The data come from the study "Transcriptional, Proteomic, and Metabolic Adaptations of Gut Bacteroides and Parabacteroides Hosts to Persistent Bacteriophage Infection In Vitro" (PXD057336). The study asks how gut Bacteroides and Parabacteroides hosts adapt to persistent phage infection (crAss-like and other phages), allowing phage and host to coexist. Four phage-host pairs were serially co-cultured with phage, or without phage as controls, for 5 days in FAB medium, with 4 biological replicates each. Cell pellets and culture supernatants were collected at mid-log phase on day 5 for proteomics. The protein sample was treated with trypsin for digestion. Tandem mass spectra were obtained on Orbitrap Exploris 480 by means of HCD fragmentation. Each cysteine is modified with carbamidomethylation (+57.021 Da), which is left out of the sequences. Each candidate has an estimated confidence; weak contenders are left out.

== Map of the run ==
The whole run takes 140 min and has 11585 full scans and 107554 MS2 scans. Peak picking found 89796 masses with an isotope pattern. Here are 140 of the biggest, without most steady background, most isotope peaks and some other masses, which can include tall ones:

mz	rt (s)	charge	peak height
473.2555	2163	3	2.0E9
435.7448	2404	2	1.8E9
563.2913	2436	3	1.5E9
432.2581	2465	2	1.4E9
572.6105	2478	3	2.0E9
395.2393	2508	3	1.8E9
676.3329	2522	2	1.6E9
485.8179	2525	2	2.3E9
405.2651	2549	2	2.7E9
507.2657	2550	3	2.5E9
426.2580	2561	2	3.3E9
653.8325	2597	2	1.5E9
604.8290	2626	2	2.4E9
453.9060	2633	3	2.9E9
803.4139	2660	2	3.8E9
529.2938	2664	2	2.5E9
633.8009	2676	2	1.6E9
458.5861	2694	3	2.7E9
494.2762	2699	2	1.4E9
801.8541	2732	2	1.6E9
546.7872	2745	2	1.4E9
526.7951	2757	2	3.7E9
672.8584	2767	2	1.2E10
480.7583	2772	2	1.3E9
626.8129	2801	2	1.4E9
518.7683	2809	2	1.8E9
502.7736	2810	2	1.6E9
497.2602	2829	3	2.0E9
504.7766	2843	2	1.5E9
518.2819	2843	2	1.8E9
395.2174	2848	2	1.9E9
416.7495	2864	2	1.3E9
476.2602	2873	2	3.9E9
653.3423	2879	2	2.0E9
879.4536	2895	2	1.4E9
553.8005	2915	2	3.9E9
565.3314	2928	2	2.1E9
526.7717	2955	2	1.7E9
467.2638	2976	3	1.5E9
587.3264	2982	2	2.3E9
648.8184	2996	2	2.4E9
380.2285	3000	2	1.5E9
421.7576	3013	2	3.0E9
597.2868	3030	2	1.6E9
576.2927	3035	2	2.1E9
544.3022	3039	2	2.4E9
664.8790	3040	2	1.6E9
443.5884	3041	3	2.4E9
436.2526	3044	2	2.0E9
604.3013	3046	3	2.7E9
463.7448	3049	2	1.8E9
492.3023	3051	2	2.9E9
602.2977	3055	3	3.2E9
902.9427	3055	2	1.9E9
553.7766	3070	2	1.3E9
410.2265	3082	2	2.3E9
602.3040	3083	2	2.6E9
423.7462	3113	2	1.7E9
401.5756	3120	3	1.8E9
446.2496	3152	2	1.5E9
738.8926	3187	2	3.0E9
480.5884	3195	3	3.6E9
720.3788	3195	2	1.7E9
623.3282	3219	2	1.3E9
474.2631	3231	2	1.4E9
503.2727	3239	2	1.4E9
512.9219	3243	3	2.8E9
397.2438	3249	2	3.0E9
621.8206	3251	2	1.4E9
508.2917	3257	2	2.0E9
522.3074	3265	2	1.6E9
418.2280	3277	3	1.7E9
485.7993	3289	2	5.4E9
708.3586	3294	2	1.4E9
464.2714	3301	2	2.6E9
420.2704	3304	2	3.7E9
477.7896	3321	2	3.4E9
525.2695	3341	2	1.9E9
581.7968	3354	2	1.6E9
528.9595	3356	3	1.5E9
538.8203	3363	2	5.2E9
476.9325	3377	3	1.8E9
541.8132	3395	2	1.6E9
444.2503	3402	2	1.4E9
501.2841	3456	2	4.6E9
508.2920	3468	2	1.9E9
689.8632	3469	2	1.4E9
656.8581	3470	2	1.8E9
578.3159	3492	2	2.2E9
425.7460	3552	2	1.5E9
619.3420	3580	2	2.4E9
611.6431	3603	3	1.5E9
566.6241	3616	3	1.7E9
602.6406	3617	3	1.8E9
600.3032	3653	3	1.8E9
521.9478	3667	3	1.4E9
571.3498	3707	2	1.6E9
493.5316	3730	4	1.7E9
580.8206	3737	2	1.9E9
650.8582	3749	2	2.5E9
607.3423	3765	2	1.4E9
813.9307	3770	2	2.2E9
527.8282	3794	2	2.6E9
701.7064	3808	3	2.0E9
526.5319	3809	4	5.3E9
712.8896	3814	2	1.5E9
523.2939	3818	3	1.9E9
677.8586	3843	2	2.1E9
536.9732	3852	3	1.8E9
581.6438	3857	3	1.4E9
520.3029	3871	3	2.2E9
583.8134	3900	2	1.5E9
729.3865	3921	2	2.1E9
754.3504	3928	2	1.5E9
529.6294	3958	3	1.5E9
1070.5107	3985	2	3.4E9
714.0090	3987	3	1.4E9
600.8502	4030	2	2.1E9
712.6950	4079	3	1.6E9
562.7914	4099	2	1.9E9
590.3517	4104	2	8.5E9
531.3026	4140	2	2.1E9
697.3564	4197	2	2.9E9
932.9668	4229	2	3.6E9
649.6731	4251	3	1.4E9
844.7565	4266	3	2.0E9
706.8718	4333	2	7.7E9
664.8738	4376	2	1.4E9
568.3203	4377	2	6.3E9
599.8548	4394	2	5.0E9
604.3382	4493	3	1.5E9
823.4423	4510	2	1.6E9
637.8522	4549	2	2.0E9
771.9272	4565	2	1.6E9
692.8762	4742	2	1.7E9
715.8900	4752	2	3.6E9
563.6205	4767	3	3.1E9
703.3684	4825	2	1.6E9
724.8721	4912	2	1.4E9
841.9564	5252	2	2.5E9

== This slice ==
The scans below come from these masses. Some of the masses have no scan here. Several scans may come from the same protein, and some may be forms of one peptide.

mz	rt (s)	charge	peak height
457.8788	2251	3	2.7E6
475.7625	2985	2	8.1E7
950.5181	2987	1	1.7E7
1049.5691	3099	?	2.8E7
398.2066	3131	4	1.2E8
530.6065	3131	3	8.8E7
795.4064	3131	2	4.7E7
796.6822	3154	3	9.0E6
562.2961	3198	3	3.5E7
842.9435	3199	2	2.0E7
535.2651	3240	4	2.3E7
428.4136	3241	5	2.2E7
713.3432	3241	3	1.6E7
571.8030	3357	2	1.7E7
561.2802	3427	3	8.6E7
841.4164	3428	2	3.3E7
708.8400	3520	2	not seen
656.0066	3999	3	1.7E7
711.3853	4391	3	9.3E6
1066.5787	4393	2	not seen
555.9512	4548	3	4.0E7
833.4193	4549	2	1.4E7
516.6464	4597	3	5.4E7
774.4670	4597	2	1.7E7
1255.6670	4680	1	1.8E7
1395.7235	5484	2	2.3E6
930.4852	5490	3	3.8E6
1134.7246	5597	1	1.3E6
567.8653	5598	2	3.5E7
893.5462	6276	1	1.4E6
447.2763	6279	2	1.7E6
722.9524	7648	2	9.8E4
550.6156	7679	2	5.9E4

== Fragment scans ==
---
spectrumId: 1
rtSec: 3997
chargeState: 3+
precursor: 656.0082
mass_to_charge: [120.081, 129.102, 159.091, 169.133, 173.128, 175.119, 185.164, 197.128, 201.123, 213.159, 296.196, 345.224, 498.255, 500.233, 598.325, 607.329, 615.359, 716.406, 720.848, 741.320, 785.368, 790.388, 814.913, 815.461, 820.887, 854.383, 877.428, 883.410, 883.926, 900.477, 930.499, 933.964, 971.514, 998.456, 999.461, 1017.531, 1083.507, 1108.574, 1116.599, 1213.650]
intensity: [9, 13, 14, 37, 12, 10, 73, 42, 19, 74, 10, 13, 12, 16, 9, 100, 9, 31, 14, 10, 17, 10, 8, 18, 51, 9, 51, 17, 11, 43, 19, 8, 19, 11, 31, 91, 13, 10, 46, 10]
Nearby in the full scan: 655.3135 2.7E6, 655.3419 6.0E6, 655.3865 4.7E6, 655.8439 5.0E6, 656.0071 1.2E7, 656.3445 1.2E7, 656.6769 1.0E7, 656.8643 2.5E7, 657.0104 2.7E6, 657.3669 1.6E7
Candidates, best first: {"VLIAEACTHAPLTEDIGR": "99%"}
From: [FeFe] hydrogenase H-cluster maturation GTPase HydF (hydF, A0A415AJ09, Bacteroides intestinalis)
Interpreted peaks: {"b2": 213.159, "a2": 185.164, "y15^2+": 820.887, "y16^2+": 877.428, "y8": 900.477, "y9": 971.514, "y14^2+": 785.368, "y13^2+": 720.848, "y3": 345.224, "b9^2+": 498.255, "y10": 1108.574, "y1": 175.119, "y17^2+": 933.964}
Probably mixed in: VPVSDVTQALAGR (2+, m/z 656.86): b2 197.128, b3 296.196, y6 615.359, y7 716.406, y9 930.499, y10 1017.531, y11 1116.599, y12 1213.650

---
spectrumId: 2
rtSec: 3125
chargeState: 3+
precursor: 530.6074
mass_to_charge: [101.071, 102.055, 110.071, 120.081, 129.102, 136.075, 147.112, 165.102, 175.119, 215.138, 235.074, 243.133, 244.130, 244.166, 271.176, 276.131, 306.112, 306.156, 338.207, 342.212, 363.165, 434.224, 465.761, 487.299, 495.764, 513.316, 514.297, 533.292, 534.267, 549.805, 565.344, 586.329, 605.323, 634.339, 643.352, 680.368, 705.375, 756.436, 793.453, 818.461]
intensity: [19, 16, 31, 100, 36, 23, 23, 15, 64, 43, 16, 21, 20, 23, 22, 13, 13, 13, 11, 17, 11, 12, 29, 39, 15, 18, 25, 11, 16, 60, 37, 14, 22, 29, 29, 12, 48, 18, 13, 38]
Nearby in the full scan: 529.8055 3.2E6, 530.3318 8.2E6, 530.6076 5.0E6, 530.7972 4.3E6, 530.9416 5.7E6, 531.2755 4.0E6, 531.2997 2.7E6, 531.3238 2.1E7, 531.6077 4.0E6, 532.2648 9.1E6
Candidates, best first: {"ESFQPAHIDPAHLK": "90%"}
From: Formate-dependent phosphoribosylglycinamide formyltransferase (purT, A0AAQ0LQ91, Bacteroides intestinalis)
Interpreted peaks: {"imm(F)": 120.081, "y10^2+": 549.805, "y5": 565.344, "y1-H2O": 129.102, "imm(H)": 110.071, "y8^2+": 465.761, "y1": 147.112, "y11-NH3^2+": 605.323, "imm(Q)": 101.071, "int PAHID": 534.267, "a1": 102.055, "y7": 793.453, "int PAH": 306.156, "y6": 680.368, "int SFQ": 363.165}

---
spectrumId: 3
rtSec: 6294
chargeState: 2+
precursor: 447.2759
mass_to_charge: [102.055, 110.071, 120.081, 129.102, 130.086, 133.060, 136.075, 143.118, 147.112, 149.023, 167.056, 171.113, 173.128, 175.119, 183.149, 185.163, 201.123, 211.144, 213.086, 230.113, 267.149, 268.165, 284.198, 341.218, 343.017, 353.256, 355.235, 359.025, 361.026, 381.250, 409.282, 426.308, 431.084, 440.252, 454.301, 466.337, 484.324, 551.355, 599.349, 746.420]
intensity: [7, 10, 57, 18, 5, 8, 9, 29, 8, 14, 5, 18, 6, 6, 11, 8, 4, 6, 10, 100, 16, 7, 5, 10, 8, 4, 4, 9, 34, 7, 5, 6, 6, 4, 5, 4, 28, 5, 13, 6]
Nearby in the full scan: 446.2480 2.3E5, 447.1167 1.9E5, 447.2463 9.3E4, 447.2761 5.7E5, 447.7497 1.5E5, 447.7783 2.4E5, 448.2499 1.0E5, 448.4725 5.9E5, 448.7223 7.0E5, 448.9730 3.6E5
Candidates, best first: {"AVLGLPIPN": "99%"}
From: Formate-dependent phosphoribosylglycinamide formyltransferase (purT, A0AAQ0LQ91, Bacteroides intestinalis)
Interpreted peaks: {"y2": 230.113, "a2": 143.118, "b2": 171.113, "b4": 341.218, "y2-NH3": 213.086, "y1": 133.060, "int GLP": 268.165, "int LGLP": 381.250, "a5": 426.308, "b3": 284.198, "b5": 454.301, "b6": 551.355, "y4": 440.252}

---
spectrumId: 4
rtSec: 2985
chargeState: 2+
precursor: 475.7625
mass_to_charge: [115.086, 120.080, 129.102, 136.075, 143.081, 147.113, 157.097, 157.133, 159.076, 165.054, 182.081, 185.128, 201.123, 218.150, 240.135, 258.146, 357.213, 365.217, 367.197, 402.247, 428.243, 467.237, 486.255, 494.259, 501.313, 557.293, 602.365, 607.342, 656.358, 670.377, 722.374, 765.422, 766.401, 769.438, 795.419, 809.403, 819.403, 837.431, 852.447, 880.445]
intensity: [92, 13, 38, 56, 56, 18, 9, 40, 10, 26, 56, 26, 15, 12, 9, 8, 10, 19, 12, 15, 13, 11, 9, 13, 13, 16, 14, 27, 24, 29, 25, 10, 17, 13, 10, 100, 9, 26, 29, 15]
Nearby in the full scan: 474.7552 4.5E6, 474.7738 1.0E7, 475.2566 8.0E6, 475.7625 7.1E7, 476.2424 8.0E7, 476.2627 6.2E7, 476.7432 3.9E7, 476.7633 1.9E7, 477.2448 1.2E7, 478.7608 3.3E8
Candidates, best first: {"IAEKVEVY": "98%"}
From: Formate-dependent phosphoribosylglycinamide formyltransferase (purT, A0AAQ0LQ91, Bacteroides intestinalis)
Interpreted peaks: {"y1": 182.081, "imm(Y)": 136.075, "a2": 157.133, "b6": 670.377, "b2": 185.128, "y7": 837.431, "y6": 766.401, "b7": 769.438, "int EKV": 357.213, "int EKVE": 486.255}
Probably mixed in: AASDLEFAK (2+, m/z 476.24): b2 143.081, y1 147.113, y2 218.150, y3 365.217, y4 494.259, y5 607.342, y6 722.374, y7 809.403, y8 880.445

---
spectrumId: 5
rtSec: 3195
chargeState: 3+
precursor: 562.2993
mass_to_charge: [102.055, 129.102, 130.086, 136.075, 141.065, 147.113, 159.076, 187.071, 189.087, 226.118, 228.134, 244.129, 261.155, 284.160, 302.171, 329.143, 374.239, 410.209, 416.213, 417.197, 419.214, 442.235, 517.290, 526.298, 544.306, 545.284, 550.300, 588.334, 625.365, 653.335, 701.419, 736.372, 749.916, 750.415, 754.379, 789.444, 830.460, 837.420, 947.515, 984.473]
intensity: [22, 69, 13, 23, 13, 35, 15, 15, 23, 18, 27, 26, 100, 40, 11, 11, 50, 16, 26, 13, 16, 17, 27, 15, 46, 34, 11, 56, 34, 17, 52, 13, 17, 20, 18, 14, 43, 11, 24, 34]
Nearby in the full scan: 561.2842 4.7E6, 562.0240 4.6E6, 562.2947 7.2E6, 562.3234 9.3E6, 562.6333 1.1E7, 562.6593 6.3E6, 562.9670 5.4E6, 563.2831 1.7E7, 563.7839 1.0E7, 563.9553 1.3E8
Candidates, best first: {"ADVRPNTTELAEQIK": "99%"}
From: [FeFe] hydrogenase H-cluster maturation GTPase HydF (hydF, A0A415AJ09, Bacteroides intestinalis)
Interpreted peaks: {"y1-H2O": 129.102, "y5": 588.334, "y6": 701.419, "y7": 830.460, "y1": 147.113, "b9": 984.473, "imm(E)": 102.055, "y13^2+ M+1": 750.415, "b7": 754.379, "b6": 653.335, "y13^2+": 749.916, "b8-H2O^2+": 419.214, "b2": 187.071, "a2": 159.076, "y1-NH3": 130.086, "b7-H2O": 736.372, "b8-H2O": 837.420, "int AEQ": 329.143}
Probably mixed in: SVKPNVISAGNAVTLSK (3+, m/z 562.32): b5 526.298, b6 625.365, y8 789.444, y10 947.515

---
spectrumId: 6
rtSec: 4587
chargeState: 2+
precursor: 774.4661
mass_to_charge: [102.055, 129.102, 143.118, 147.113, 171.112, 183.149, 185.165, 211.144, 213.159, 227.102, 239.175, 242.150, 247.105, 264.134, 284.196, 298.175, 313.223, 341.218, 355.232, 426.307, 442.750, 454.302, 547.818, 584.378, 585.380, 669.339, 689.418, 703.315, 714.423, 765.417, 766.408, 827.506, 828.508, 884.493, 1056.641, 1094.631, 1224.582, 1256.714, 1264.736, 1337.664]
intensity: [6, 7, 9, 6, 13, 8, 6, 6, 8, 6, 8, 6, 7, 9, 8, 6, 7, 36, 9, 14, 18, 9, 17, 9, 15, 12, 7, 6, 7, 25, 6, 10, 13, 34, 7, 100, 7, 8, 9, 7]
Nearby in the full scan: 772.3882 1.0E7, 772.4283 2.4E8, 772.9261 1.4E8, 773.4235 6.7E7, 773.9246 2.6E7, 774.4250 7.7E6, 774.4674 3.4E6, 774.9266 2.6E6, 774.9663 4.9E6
Relative to scan 3, this peptide measures about 654.38 Da heavier. The peaks in common include scan 3's b2, b3, b4 and b5. Moved by the same mass: scan 3's y2 to 884.493 (y7 here), y4 to 1094.631 (y9 here).
Candidates, best first: {"AVLGLPIPNIKQER": "90%"}
From: Formate-dependent phosphoribosylglycinamide formyltransferase (purT, A0AAQ0LQ91, Bacteroides intestinalis)
Interpreted peaks: {"y9": 1094.631, "b4": 341.218, "y7": 884.493, "y7^2+": 442.750, "y9^2+": 547.818, "a5": 426.307, "b2": 171.112, "b5": 454.302, "a2": 143.118, "y11": 1264.736, "int LP-CO": 183.149, "int VL": 213.159, "b3": 284.196, "y12^2+": 689.418, "a4": 313.223, "int VL-CO": 185.165, "int LP": 211.144, "imm(E)": 102.055}

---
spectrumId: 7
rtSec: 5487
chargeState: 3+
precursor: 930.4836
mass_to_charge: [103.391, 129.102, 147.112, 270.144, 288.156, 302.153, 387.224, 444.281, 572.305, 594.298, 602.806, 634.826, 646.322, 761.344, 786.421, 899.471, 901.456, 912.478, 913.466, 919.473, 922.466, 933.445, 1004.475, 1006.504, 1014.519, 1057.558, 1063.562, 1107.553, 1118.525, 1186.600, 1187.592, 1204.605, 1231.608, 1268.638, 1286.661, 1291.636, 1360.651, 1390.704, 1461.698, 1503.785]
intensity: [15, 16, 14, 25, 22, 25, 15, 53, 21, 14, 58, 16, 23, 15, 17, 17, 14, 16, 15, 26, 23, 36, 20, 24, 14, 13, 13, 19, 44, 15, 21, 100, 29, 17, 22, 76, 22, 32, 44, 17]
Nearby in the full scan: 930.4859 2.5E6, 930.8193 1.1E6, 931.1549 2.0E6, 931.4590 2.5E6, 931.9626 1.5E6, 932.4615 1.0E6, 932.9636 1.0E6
Candidates, best first: {"SSLVNALTGQDTVIVSPTSGTTTDPVTK": "99%"}
From: [FeFe] hydrogenase H-cluster maturation GTPase HydF (hydF, A0A415AJ09, Bacteroides intestinalis)
Interpreted peaks: {"y12": 1204.605, "y13": 1291.636, "y12^2+": 602.806, "y4": 444.281, "y14": 1390.704, "y9": 919.473, "b3-H2O": 270.144, "y10": 1006.504, "y13^2+": 646.322, "b3": 288.156, "b13": 1286.661, "b6": 572.305, "b12": 1187.592, "y11": 1107.553, "y15": 1503.785, "b13-H2O": 1268.638, "y1-H2O": 129.102, "b4": 387.224, "y12-H2O": 1186.600, "y9-H2O": 901.456, "y12-NH3^2+": 594.298, "y1": 147.112}
Probably mixed in: GMLVTELNAGQMVEDVR (2+, m/z 931.46): b3 302.153, y8 933.445, y9 1004.475, y10 1118.525, y11 1231.608, y12 1360.651, y13 1461.698

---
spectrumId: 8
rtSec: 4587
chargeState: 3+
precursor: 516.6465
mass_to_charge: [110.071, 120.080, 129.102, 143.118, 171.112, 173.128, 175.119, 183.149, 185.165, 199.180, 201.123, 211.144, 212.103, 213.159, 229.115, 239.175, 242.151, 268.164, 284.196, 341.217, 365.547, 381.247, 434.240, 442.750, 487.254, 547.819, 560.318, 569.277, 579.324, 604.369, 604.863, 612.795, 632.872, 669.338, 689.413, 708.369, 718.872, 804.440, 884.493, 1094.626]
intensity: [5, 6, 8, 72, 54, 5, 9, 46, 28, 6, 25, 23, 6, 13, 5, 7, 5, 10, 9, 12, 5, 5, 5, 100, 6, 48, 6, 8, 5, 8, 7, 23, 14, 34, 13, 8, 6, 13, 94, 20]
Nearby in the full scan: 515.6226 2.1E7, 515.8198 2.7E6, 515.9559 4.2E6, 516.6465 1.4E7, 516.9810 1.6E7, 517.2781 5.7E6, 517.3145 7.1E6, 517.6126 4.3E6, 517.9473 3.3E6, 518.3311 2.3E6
Same neutral mass as scan 6, at another charge and at about the same time. Shared peaks include that scan's b2, b3, b4, y7, y7^2+, y9, y9^2+ and y12^2+.
Candidates, best first: {"AVLGLPIPNIKQER": "99%"}
From: Formate-dependent phosphoribosylglycinamide formyltransferase (purT, A0AAQ0LQ91, Bacteroides intestinalis)
Interpreted peaks: {"y7^2+": 442.750, "y7": 884.493, "a2": 143.118, "b2": 171.112, "y9^2+": 547.819, "int LP-CO": 183.149, "int VL-CO": 185.165, "int LP": 211.144, "y9": 1094.626, "y11^2+": 632.872, "int VL": 213.159, "y12^2+": 689.413, "b4": 341.217, "int GLP": 268.164, "y1": 175.119, "b3": 284.196, "y4": 560.318, "int PN": 212.103, "y7-NH3^2+": 434.240, "int LGLP": 381.247}

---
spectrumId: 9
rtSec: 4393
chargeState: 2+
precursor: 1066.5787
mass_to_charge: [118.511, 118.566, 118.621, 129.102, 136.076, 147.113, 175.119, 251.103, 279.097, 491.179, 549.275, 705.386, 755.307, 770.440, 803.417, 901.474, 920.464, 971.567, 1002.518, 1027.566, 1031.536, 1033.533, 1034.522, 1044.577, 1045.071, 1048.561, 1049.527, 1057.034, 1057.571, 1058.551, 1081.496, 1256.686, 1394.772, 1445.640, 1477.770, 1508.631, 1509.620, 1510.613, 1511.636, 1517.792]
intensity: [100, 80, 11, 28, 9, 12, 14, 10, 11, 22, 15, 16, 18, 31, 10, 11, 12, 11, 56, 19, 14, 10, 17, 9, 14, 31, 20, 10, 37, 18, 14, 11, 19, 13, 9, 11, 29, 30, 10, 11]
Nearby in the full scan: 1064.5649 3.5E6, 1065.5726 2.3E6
Candidates, best first: {"IGASAVVLSTIASQERPNYR": "60%"}
From: Formate-dependent phosphoribosylglycinamide formyltransferase (purT, A0AAQ0LQ91, Bacteroides intestinalis), if the peptide is right
Interpreted peaks: {"parent-H2O^2+": 1057.571, "y8": 1049.527, "y5": 705.386, "y4": 549.275, "y1": 175.119, "y13-NH3": 1517.792, "imm(Y)": 136.076}

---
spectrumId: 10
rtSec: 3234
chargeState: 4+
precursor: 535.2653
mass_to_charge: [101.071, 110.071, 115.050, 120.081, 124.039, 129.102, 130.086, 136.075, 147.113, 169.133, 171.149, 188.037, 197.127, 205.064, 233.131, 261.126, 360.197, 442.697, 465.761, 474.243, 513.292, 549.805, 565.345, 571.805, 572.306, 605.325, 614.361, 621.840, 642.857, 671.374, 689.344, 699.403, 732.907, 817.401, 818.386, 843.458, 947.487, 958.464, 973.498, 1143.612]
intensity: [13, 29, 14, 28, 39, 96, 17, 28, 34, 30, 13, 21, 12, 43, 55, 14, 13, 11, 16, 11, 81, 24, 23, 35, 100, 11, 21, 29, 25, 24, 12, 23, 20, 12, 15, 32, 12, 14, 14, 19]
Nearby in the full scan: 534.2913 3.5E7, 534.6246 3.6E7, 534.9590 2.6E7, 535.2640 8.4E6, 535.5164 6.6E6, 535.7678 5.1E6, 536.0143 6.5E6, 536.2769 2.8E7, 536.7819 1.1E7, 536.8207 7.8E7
Compared with scan 2, the neutral mass is about 548.23 Da heavier. Recurring here: that scan's y1, y5, y8^2+ and y10^2+.
Candidates, best first: {"GGDYRESFQPAHIDPAHLK": "90%"}
From: Formate-dependent phosphoribosylglycinamide formyltransferase (purT, A0AAQ0LQ91, Bacteroides intestinalis)
Interpreted peaks: {"y1-H2O": 129.102, "y1": 147.113, "imm(H)": 110.071, "imm(F)": 120.081, "imm(Y)": 136.075, "y10^2+": 549.805, "y5": 565.345, "y1-NH3": 130.086, "y8^2+": 465.761, "b2": 115.050, "imm(Q)": 101.071, "y11-NH3^2+": 605.325}

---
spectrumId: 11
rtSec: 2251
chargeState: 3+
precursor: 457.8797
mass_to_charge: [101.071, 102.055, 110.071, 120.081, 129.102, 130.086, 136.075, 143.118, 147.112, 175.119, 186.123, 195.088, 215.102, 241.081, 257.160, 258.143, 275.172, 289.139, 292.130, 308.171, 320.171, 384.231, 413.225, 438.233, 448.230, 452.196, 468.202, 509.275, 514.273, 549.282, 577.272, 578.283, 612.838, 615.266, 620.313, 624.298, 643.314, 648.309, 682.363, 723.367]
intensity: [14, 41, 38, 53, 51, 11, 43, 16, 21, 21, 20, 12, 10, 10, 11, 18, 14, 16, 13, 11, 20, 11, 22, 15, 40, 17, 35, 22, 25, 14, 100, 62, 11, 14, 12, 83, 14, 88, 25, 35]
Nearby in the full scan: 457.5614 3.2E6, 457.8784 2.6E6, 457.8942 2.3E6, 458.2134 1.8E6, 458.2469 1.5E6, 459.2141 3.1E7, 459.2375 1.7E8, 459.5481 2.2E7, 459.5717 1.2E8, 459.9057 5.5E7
Candidates, best first: {"HGICFNETTHR": "99%"}
From: Phospholipase B (BILFYP9_01927, A0A6N2UEP7, Bacteroides intestinalis)
Interpreted peaks: {"imm(F)": 120.081, "imm(E)": 102.055, "imm(H)": 110.071, "b4": 468.202, "y4": 514.273, "y3": 413.225, "y1": 175.119, "y5": 643.314, "b5": 615.266, "b2": 195.088, "b3": 308.171}
Probably mixed in: RYQEAVDAYQK (3+, m/z 457.56): y1 147.112, y2 275.172, b2 320.171, y3 438.233, b3 448.230, b4 577.272, y5 624.298, b5 648.309, y6 723.367

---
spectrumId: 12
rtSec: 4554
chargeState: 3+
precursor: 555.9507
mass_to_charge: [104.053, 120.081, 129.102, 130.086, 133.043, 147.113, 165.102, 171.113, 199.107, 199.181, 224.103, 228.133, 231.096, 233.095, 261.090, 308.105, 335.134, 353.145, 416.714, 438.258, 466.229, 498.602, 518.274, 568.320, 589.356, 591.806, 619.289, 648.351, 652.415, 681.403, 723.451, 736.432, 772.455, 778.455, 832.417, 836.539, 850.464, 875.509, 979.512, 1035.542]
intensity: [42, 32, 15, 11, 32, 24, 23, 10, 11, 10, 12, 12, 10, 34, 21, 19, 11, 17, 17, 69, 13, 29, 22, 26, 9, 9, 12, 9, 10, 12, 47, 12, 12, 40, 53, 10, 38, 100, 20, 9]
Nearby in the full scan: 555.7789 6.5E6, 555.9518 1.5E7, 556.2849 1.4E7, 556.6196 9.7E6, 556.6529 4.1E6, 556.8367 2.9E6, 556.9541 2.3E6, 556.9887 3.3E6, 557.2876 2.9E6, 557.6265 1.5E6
Candidates, best first: {"N(deam)GPTLFCPPIGHVQK": "98%"}
From: Formate-dependent phosphoribosylglycinamide formyltransferase (purT, A0AAQ0LQ91, Bacteroides intestinalis)
Interpreted peaks: {"y8": 875.509, "y8^2+": 438.258, "y7": 778.455, "imm(C(cam))": 133.043, "imm(F)": 120.081, "y13^3+": 498.602, "y5": 568.320, "y1": 147.113, "y9^2+": 518.274, "int FC": 308.105, "b4-H2O": 353.145, "y1-H2O": 129.102, "b5-H2O": 466.229, "int PTLFC": 619.289, "int VQ": 228.133, "y6": 681.403, "y1-NH3": 130.086, "int PT": 199.107, "int IG": 171.113, "y11^2+": 648.351, "y10^2+": 591.806, "y9": 1035.542}

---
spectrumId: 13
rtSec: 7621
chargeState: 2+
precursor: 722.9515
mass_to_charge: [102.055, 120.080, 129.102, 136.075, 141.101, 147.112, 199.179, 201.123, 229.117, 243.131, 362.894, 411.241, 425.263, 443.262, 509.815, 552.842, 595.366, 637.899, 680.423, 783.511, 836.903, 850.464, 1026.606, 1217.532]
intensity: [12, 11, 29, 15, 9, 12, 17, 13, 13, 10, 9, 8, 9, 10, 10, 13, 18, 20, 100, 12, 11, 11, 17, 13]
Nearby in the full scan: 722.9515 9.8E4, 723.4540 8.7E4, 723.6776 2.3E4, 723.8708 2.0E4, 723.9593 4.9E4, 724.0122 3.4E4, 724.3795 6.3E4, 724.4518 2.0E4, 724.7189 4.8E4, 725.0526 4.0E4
Candidates, best first: unassigned

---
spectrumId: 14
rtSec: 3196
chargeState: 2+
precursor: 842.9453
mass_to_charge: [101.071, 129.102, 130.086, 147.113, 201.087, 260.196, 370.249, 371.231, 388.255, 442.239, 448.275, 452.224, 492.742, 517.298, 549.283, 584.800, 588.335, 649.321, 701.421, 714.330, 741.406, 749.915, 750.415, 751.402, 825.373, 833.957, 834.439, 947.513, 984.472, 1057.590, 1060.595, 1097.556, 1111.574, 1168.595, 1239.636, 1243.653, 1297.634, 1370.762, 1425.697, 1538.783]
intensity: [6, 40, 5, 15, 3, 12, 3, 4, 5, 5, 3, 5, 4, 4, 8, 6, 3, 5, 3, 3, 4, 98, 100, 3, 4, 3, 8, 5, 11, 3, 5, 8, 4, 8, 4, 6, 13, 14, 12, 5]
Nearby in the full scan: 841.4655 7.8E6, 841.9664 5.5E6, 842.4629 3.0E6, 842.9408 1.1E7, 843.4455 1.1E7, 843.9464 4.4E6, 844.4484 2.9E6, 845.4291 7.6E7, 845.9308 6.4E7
Same neutral mass as scan 5, in a different charge state and at about the same time. The peaks in common include scan 5's b9, y1, y5, y6 and y13^2+.
Candidates, best first: {"ADVRPNTTELAEQIK": "99%"}
From: [FeFe] hydrogenase H-cluster maturation GTPase HydF (hydF, A0A415AJ09, Bacteroides intestinalis)
Interpreted peaks: {"y13^2+ M+1": 750.415, "y13^2+": 749.915, "y1-H2O": 129.102, "y1": 147.113, "b12": 1297.634, "b13": 1425.697, "y2": 260.196, "b9": 984.472, "b11": 1168.595, "b10": 1097.556, "parent-NH3^2+": 834.439, "b10^2+": 549.283, "b11^2+": 584.800, "y11": 1243.653, "imm(Q)": 101.071, "y1-NH3": 130.086, "b12^2+": 649.321, "b4": 442.239, "y3": 388.255, "b14": 1538.783, "b9^2+": 492.742, "y13-NH3^2+": 741.406, "y4": 517.298, "y3-NH3": 371.231, "y5": 588.335, "int AE": 201.087, "y6": 701.421}
Probably mixed in: SVKPNVISAGNAVTLSK (2+, m/z 842.98): y4 448.275, y10 947.513, y11 1060.595, y14 1370.762

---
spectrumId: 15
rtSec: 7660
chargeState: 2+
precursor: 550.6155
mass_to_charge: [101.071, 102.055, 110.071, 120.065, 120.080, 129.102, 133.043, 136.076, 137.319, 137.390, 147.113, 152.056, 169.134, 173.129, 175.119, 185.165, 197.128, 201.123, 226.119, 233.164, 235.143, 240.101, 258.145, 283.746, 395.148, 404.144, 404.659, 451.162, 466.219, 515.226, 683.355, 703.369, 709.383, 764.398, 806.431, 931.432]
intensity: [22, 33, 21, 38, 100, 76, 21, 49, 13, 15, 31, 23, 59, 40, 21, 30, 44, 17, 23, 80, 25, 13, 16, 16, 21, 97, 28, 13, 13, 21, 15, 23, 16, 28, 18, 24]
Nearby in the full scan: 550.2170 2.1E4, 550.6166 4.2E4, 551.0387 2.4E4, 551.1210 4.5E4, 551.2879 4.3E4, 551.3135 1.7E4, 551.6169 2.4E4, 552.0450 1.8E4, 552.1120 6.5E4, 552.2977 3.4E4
Candidates, best first: not identified

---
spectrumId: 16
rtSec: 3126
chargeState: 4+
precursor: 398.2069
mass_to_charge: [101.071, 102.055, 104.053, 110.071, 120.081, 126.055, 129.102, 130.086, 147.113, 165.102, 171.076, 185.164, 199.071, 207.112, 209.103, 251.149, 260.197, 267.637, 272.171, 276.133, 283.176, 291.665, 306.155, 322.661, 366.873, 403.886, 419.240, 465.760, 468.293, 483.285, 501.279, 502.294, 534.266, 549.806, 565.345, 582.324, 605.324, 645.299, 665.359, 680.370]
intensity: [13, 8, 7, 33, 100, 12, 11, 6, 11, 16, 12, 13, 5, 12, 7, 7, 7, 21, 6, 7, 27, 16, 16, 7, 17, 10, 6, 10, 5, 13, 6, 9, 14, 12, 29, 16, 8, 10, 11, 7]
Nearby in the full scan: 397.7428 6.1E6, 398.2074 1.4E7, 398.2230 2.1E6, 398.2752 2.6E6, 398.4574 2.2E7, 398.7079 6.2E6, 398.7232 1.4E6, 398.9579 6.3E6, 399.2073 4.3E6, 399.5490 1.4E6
The same neutral mass as scan 2, in a different charge state and at about the same time. Recurring here: scan 2's y1, y5, y6, y8^2+ and y10^2+.
Candidates, best first: {"ESFQPAHIDPAHLK": "99%"}
From: Formate-dependent phosphoribosylglycinamide formyltransferase (purT, A0AAQ0LQ91, Bacteroides intestinalis)
Interpreted peaks: {"imm(F)": 120.081, "imm(H)": 110.071, "y5": 565.345, "y5^2+": 283.176, "y10^3+": 366.873, "int PAH": 306.155, "int PAHID": 534.266, "imm(Q)": 101.071, "y10^2+": 549.806, "y1-H2O": 129.102, "y1": 147.113, "y8^2+": 465.760, "a1": 102.055, "y11-NH3^2+": 605.324, "int FQ": 276.133, "y2": 260.197, "int AH": 209.103, "int HI": 251.149, "y6": 680.370, "y1-NH3": 130.086, "int PAHI": 419.240, "y9^2+": 501.279, "b2-H2O": 199.071, "y4": 468.293}

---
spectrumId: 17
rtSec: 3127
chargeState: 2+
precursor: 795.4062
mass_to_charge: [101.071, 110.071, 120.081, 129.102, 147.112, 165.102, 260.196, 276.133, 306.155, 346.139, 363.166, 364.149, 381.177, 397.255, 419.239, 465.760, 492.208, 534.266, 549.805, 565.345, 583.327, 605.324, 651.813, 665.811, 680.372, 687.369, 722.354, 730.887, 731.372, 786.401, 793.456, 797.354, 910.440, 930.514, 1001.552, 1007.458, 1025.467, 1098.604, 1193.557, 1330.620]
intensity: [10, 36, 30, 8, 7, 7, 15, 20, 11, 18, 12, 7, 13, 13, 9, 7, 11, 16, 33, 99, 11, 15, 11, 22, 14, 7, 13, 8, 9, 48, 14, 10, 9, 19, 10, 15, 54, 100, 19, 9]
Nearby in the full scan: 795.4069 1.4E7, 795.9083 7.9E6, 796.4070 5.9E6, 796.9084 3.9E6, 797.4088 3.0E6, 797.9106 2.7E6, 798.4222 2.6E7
The same neutral mass as scan 16, in a different charge state and at about the same time. Shared peaks include scan 16's y1, y2, y5, y6, y8^2+ and y10^2+.
Candidates, best first: {"ESFQPAHIDPAHLK": "99%"}
From: Formate-dependent phosphoribosylglycinamide formyltransferase (purT, A0AAQ0LQ91, Bacteroides intestinalis)
Interpreted peaks: {"y10": 1098.604, "y5": 565.345, "b9": 1025.467, "parent-H2O^2+": 786.401, "imm(H)": 110.071, "y10^2+": 549.805, "imm(F)": 120.081, "b12^2+": 665.811, "int FQ": 276.133, "y8": 930.514, "b11": 1193.557, "b3-H2O": 346.139, "int PAHID": 534.266, "b9-H2O": 1007.458, "y11-NH3^2+": 605.324, "y2": 260.196, "y6": 680.372, "y7": 793.456, "y3": 397.255, "b13^2+": 722.354, "int SFQ": 363.166, "b4": 492.208, "int PAH": 306.155, "b7": 797.354, "imm(Q)": 101.071, "y9": 1001.552, "int PAHI": 419.239, "b8": 910.440, "b12": 1330.620, "y13^2+": 730.887, "y1-H2O": 129.102, "y1": 147.112, "b3": 364.149, "y8^2+": 465.760, "y12^2+": 687.369}

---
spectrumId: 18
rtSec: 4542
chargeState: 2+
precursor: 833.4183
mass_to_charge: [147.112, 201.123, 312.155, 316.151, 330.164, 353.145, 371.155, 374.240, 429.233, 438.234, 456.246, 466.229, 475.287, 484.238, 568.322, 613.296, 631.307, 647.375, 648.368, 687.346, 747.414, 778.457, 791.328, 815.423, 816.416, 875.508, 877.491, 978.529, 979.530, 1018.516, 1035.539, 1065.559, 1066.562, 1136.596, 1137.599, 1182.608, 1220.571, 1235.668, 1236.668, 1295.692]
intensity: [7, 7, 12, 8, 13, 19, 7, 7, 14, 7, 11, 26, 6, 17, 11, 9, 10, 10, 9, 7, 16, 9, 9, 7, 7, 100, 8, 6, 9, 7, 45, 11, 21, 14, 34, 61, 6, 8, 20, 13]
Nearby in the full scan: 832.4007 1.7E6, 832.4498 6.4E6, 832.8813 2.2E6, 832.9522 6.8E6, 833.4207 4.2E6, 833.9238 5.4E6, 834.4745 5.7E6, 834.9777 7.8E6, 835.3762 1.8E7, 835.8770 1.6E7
The same neutral mass as scan 12, in a different charge state and at about the same time. The peaks in common include that scan's y1, y5, y7, y8 and y9.
Candidates, best first: {"N(deam)GPTLFCPPIGHVQK": "98%"}
From: Formate-dependent phosphoribosylglycinamide formyltransferase (purT, A0AAQ0LQ91, Bacteroides intestinalis)
Interpreted peaks: {"y8": 875.508, "y10": 1182.608, "y9": 1035.539, "b5-H2O": 466.229, "b4-H2O": 353.145, "b5": 484.238, "y11": 1295.692, "a5": 456.246, "y5": 568.322, "b6": 631.307, "y7": 778.457, "b6-H2O": 613.296, "y1": 147.112, "b4": 371.155, "y9-NH3": 1018.516, "y3": 374.240}

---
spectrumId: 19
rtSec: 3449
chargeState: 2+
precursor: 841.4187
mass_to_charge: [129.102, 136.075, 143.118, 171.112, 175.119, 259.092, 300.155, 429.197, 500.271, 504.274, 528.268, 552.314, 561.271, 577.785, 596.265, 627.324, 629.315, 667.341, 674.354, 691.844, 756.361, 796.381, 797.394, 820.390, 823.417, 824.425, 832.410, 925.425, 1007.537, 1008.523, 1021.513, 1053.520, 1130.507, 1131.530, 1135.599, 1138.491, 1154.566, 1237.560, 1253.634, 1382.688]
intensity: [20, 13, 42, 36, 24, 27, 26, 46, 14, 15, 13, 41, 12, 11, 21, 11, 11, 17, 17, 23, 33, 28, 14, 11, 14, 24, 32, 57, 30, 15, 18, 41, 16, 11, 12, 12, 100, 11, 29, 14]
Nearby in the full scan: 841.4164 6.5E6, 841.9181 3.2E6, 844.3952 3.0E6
Candidates, best first: {"GLEEVTKEEDTYLR": "35%", "GIEEVTKEEDTYLR": "30%", "GIEEVTKEEDTYIR": "30%"}
I/L variants: identical fragment masses.
From: Formate-dependent phosphoribosylglycinamide formyltransferase (purT, A0AAQ0LQ91, Bacteroides intestinalis)
Interpreted peaks (best match): {"y9": 1154.566, "y7": 925.425, "b4": 429.197, "a2": 143.118, "y8": 1053.520, "y4": 552.314, "b2": 171.112, "y12^2+": 756.361, "parent-H2O^2+": 832.410, "y10": 1253.634, "y6": 796.381, "int EE": 259.092, "b3": 300.155, "y1": 175.119, "y11^2+": 691.844, "y5": 667.341, "b10": 1130.507, "a5": 500.271, "y11": 1382.688, "b5": 528.268, "imm(Y)": 136.075, "y10^2+": 627.324, "y9^2+": 577.785, "b6": 629.315}

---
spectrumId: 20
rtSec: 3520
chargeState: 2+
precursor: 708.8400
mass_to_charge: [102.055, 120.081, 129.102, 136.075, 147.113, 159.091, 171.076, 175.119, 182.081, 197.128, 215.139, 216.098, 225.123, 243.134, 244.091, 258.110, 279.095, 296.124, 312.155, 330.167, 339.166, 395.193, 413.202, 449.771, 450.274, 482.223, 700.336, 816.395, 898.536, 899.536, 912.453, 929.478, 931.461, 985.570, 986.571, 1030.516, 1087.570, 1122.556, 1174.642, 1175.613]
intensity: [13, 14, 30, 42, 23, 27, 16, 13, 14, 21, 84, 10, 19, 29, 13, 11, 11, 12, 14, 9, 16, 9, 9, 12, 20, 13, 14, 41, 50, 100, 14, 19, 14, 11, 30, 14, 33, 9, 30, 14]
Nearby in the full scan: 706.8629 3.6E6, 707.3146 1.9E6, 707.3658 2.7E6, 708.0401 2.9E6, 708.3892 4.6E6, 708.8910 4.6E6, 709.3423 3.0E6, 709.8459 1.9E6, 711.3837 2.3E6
Candidates, best first: {"ELNETVNHIANY": "90%"}
From: PadR family transcriptional regulator (DWX27_09605, A0A139L3H5, Bacteroides intestinalis)
Interpreted peaks: {"a2": 215.139, "imm(Y)": 136.075, "b2": 243.134, "b2-H2O": 225.123, "b3-H2O": 339.166, "parent-NH3^2+": 700.336, "int ETV-H2O": 312.155, "y1": 182.081, "y8": 931.461, "a1": 102.055, "y2": 296.124, "y2-NH3": 279.095, "int ETV": 330.167}

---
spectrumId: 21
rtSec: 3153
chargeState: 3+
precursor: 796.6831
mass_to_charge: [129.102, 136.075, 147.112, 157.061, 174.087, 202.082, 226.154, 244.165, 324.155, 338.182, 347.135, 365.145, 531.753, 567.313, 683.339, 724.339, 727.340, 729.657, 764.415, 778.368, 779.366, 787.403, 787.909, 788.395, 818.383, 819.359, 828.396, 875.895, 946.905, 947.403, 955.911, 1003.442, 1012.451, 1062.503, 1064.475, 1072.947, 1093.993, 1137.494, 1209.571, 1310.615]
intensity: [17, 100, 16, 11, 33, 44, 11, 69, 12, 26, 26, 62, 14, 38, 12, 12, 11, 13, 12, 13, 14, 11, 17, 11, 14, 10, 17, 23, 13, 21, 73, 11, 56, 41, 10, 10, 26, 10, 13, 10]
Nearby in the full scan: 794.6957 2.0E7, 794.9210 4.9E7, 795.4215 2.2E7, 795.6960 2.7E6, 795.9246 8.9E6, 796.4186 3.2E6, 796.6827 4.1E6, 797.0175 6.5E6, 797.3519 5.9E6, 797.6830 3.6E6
Candidates, best first: {"NSYLCDTSHTFPHTCPPEPK": "99%"}
From: Phospholipase B (BILFYP9_01927, A0A6N2UEP7, Bacteroides intestinalis)
Interpreted peaks: {"imm(Y)": 136.075, "y16^2+": 955.911, "y2": 244.165, "b3": 365.145, "y17^2+": 1012.451, "b2": 202.082, "y9": 1062.503, "y5": 567.313, "a2": 174.087, "b3-H2O": 347.135, "y18^2+": 1093.993, "y15^2+": 875.895, "y16-NH3^2+": 947.403, "y1-H2O": 129.102, "y7": 828.396, "y1": 147.112, "y9^2+": 531.753, "y14^2+": 818.383, "y18^3+": 729.657, "y10": 1209.571, "y16-H2O^2+": 946.905, "int PPE": 324.155, "y12^2+": 724.339, "y2-H2O": 226.154, "y17-H2O^2+": 1003.442, "y6": 727.340, "b18^2+": 1072.947, "y19^2+": 1137.494, "y11": 1310.615}

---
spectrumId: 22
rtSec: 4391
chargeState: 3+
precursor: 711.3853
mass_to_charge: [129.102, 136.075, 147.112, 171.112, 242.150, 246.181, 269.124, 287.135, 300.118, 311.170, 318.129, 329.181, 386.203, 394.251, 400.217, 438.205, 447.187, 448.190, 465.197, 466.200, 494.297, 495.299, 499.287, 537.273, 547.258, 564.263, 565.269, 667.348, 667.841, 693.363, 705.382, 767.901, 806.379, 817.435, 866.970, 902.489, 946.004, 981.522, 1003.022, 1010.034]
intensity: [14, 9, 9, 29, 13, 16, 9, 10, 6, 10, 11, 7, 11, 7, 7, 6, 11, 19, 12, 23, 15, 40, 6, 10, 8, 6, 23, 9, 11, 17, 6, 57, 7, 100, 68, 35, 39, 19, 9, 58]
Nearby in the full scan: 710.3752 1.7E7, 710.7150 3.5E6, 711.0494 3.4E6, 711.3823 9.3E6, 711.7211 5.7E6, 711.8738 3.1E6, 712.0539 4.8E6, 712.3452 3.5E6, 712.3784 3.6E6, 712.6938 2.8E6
Candidates, best first: {"IGASAVVLSTIASQERPNYR": "90%"}
From: Formate-dependent phosphoribosylglycinamide formyltransferase (purT, A0AAQ0LQ91, Bacteroides intestinalis)
Interpreted peaks: {"y14^2+": 817.435, "y15^2+": 866.970, "y19^2+": 1010.034, "y13^2+": 767.901, "y17^2+": 946.004, "y16^2+": 902.489, "b2": 171.112, "y18^2+": 981.522, "b3": 242.150, "y11^2+": 667.841, "b4-H2O": 311.170, "int ASQ": 287.135, "int ASQ-H2O": 269.124, "imm(Y)": 136.075, "b5": 400.217, "b4": 329.181, "y5": 705.382, "b6": 499.287}

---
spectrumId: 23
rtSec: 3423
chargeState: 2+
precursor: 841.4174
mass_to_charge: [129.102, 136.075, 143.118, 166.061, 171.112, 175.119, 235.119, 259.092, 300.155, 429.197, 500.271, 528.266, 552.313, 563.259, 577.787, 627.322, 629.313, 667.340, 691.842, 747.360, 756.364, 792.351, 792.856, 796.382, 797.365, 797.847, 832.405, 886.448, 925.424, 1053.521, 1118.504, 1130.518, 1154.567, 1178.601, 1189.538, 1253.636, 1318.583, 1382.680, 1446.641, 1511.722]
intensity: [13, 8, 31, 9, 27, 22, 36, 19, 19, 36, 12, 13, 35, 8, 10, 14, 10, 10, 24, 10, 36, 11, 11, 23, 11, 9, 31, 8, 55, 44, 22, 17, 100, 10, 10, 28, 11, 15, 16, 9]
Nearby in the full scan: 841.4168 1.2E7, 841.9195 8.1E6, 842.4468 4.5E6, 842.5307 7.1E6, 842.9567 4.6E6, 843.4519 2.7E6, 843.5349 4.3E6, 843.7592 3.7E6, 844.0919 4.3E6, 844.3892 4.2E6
Candidates, best first: {"GLEEVTKEEDTYLR": "35%", "GIEEVTKEEDTYLR": "30%", "GIEEVTKEEDTYIR": "30%"}
I/L variants: identical fragment masses.
From: Formate-dependent phosphoribosylglycinamide formyltransferase (purT, A0AAQ0LQ91, Bacteroides intestinalis)
Interpreted peaks (best match): {"y9": 1154.567, "y7": 925.424, "y8": 1053.521, "b4": 429.197, "y12^2+": 756.364, "y4": 552.313, "parent-H2O^2+": 832.405, "a2": 143.118, "y10": 1253.636, "b2": 171.112, "y11^2+": 691.842, "y6": 796.382, "y1": 175.119, "b3": 300.155, "int EE": 259.092, "b10": 1130.518, "y11": 1382.680, "y10^2+": 627.322, "b5": 528.266, "a5": 500.271, "y9^2+": 577.787, "y12-H2O^2+": 747.360, "b6": 629.313, "y5": 667.340, "y12": 1511.722, "imm(Y)": 136.075, "b8": 886.448}

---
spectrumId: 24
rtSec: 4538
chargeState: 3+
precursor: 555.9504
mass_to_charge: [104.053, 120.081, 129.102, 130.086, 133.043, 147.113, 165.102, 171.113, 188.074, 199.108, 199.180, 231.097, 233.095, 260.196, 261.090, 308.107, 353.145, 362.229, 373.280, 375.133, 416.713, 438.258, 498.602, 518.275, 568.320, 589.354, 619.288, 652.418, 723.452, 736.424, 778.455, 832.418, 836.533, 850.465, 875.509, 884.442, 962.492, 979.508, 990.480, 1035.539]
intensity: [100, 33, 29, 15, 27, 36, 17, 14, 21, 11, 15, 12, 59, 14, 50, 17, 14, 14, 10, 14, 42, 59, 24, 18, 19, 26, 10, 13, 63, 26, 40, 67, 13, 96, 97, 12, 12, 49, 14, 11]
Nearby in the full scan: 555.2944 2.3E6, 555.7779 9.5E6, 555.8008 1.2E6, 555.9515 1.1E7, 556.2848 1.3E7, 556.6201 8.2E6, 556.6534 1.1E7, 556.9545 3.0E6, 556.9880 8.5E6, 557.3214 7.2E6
The same precursor as scan 12 and at about the same time. Shared peaks include scan 12's y1, y5, y7, y8, y8^2+, y9, y9^2+ and y13^3+.
Candidates, best first: {"N(deam)GPTLFCPPIGHVQK": "85%"}
From: Formate-dependent phosphoribosylglycinamide formyltransferase (purT, A0AAQ0LQ91, Bacteroides intestinalis)
Interpreted peaks: {"y8": 875.509, "y8^2+": 438.258, "y7": 778.455, "y1": 147.113, "imm(F)": 120.081, "y1-H2O": 129.102, "imm(C(cam))": 133.043, "y13^3+": 498.602, "y5": 568.320, "y9^2+": 518.275, "y1-NH3": 130.086, "b4-H2O": 353.145, "y9": 1035.539, "int PTLFC": 619.288}

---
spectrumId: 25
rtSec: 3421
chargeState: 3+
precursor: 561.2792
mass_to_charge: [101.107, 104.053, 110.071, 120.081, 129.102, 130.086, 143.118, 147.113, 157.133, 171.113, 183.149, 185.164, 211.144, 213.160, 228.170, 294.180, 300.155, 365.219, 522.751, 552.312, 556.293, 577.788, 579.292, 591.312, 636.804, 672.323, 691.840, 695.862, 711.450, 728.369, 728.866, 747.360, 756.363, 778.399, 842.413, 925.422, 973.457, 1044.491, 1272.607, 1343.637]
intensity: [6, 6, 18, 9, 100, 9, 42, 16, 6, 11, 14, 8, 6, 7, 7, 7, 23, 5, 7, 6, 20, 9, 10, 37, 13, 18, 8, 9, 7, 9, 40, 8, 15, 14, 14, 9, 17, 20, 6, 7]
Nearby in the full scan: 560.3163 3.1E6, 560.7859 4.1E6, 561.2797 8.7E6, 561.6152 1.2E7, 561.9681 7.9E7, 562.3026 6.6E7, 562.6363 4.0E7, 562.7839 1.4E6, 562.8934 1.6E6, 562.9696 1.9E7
Candidates, best first: {"GLEEVTKEEDTYLR": "30%", "GIEEVTKEEDTYLR": "30%", "GIEEVTKEEDTYIR": "30%"}
I/L variants: identical fragment masses.
From: Formate-dependent phosphoribosylglycinamide formyltransferase (purT, A0AAQ0LQ91, Bacteroides intestinalis)
Interpreted peaks (best match): {"a2": 143.118, "b3": 300.155, "y12^2+": 756.363, "b2": 171.113, "y7": 925.422, "y9^2+": 577.788, "y12-H2O^2+": 747.360, "y11^2+": 691.840, "imm(K)": 101.107, "y4": 552.312}
Probably mixed in: KVLADLAMNHPEAFK (3+, m/z 561.97): y1 147.113, b2 228.170, y2 294.180, y3 365.219, y5 591.312, y6 728.369, y7 842.413, y8 973.457, y9 1044.491, y11 1272.607, y12 1343.637

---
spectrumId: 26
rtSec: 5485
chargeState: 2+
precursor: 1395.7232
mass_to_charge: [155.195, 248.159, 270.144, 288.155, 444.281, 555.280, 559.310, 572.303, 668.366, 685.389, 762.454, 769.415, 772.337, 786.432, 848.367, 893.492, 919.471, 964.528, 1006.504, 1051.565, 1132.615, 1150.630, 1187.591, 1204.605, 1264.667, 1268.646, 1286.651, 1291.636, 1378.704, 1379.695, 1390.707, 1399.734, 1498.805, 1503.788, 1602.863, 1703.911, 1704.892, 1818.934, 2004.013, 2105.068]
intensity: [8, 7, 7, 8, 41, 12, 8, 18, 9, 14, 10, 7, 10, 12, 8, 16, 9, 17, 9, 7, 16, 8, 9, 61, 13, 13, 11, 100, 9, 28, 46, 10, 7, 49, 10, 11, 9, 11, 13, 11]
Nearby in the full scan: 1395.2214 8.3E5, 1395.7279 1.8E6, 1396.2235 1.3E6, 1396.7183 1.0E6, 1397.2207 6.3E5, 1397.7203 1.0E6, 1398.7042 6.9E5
Candidates, best first: {"SSLVNALTGQDTVIVSPTSGTTTDPVTK with an M+1 precursor": "99%"}
From: [FeFe] hydrogenase H-cluster maturation GTPase HydF (hydF, A0A415AJ09, Bacteroides intestinalis)
Interpreted peaks: {"y13": 1291.636, "y12": 1204.605, "y15": 1503.788, "y14": 1390.707, "y4": 444.281, "b6": 572.303, "b7": 685.389, "y20": 2004.013, "b13-H2O": 1268.646, "b8": 786.432, "b6-NH3": 555.280, "y21": 2105.068, "y18": 1818.934, "b13": 1286.651, "y17": 1703.911, "y16": 1602.863, "b14": 1399.734, "b7-NH3": 668.366, "y10": 1006.504, "y9": 919.471, "b12": 1187.591, "b3": 288.155, "y5": 559.310, "b15": 1498.805, "b8-NH3": 769.415, "y2": 248.159, "b3-H2O": 270.144}

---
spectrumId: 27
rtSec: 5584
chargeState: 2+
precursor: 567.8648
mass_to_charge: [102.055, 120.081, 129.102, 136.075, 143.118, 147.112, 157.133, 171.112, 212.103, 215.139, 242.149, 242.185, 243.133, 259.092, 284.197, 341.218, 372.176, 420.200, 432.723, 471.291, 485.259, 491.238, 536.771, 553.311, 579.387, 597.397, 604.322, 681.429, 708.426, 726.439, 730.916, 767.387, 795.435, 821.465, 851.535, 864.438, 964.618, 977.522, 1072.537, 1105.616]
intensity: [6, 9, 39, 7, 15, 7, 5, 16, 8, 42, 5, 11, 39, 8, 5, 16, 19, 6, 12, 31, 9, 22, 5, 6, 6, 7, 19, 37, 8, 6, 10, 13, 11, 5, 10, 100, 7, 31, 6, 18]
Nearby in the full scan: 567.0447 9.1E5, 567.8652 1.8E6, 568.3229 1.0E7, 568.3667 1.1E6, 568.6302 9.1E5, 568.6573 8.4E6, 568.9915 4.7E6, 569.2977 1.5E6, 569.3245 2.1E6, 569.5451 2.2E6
Relative to scan 3, this peptide measures about 241.18 Da heavier. Shared peaks include scan 3's b2, b3 and b4. Shifted by that mass: that scan's y2 to 471.291 (y4 here), y4 to 681.429 (y6 here).
Candidates, best first: {"AVLGLPIPNIK": "99%"}
From: Formate-dependent phosphoribosylglycinamide formyltransferase (purT, A0AAQ0LQ91, Bacteroides intestinalis)
Interpreted peaks: {"y1-H2O": 129.102, "y6": 681.429, "y4": 471.291, "b2": 171.112, "b4": 341.218, "a2": 143.118, "y2-H2O": 242.185, "y8": 851.535, "y1": 147.112, "y9": 964.618, "b3": 284.197}
Probably mixed in: IEELIKLPYLANMR (3+, m/z 568.32): b2 243.133, b3 372.176, y3 420.200, b4 485.259, y4 491.238, y5 604.322, b6 726.439, y6 767.387, y7 864.438, y8 977.522, y9 1105.616

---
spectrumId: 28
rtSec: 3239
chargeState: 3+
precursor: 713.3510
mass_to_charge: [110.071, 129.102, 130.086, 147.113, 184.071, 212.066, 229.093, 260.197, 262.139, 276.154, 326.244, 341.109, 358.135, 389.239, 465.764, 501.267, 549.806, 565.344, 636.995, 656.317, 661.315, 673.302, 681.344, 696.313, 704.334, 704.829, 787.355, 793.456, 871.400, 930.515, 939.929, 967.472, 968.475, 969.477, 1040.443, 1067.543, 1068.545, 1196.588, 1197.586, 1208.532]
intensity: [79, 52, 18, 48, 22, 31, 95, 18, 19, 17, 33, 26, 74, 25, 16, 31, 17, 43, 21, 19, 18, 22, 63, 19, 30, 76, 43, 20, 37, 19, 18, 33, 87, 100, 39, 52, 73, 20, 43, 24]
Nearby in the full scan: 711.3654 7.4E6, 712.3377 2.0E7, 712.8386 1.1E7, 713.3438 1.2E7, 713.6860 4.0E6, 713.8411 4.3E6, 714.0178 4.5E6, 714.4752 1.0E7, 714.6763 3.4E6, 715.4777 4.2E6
The same neutral mass as scan 10, in a different charge state and at about the same time. Recurring here: scan 10's y1, y5, y8^2+ and y10^2+.
Candidates, best first: {"GGDYRESFQPAHIDPAHLK": "90%"}
From: Formate-dependent phosphoribosylglycinamide formyltransferase (purT, A0AAQ0LQ91, Bacteroides intestinalis)
Interpreted peaks: {"imm(H)": 110.071, "y1-H2O": 129.102, "y1": 147.113, "b14^2+": 787.355, "y5": 565.344, "b9": 1040.443, "b16^2+": 871.400, "b3-H2O": 212.066, "b11": 1208.532, "b12^2+": 673.302, "y16^3+": 636.995, "y7": 793.456, "y8": 930.515, "b17^2+": 939.929, "y1-NH3": 130.086, "y2": 260.197, "y10^2+": 549.806, "y8^2+": 465.764}

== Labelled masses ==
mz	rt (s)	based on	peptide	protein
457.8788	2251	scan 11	HGICFNETTHR	Phospholipase B (A0A6N2UEP7)
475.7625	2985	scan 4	IAEKVEVY	purT
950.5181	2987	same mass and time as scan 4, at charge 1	IAEKVEVY	purT
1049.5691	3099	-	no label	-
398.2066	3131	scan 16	ESFQPAHIDPAHLK	purT
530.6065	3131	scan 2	ESFQPAHIDPAHLK	purT
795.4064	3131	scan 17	ESFQPAHIDPAHLK	purT
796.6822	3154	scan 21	NSYLCDTSHTFPHTCPPEPK	Phospholipase B (A0A6N2UEP7)
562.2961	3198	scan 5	ADVRPNTTELAEQIK	hydF
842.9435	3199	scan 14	ADVRPNTTELAEQIK	hydF
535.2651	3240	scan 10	GGDYRESFQPAHIDPAHLK	purT
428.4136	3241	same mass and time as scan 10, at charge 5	GGDYRESFQPAHIDPAHLK	purT
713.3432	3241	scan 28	GGDYRESFQPAHIDPAHLK	purT
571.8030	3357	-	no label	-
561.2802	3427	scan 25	GLEEVTKEEDTYLR (I or L uncertain)	purT
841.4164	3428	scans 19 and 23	GLEEVTKEEDTYLR (I or L uncertain)	purT
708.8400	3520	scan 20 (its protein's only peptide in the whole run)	ELNETVNHIANY	PadR family transcriptional regulator (A0A139L3H5) (rests on one peptide)
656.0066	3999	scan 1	VLIAEACTHAPLTEDIGR	hydF
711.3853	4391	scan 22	IGASAVVLSTIASQERPNYR	purT
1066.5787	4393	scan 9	IGASAVVLSTIASQERPNYR (uncertain)	purT, if the peptide is right
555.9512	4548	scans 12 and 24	N(deam)GPTLFCPPIGHVQK	purT
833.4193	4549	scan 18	N(deam)GPTLFCPPIGHVQK	purT
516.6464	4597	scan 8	AVLGLPIPNIKQER	purT
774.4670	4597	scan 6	AVLGLPIPNIKQER	purT
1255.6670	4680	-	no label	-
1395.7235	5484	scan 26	SSLVNALTGQDTVIVSPTSGTTTDPVTK with an M+1 precursor	hydF
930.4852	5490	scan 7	SSLVNALTGQDTVIVSPTSGTTTDPVTK	hydF
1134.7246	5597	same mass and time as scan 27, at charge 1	AVLGLPIPNIK	purT
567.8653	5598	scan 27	AVLGLPIPNIK	purT
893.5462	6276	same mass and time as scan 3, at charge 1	AVLGLPIPN	purT
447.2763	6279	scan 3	AVLGLPIPN	purT
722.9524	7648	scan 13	no label	-
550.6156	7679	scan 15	no label	-

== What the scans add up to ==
- Scans 1, 5, 7, 14 and 26: 3 peptides of [FeFe] hydrogenase H-cluster maturation GTPase HydF (hydF, A0A415AJ09, Bacteroides intestinalis). These scans cover residues 23-50, 124-138 and 295-312 of its 393 residues.
- Scans 2, 3, 4, 6, 8, 10, 12, 16, 17, 18, 19, 22, 23, 24, 25, 27 and 28: 9 peptides of Formate-dependent phosphoribosylglycinamide formyltransferase (purT, A0AAQ0LQ91, Bacteroides intestinalis). These scans cover residues 202-235, 298-345 and 381-388 of its 388 residues. Scan 9 may belong here too.
- Scans 11 and 21: 2 peptides of Phospholipase B (BILFYP9_01927, A0A6N2UEP7, Bacteroides intestinalis). These scans cover residues 72-91 and 269-279 of its 543 residues.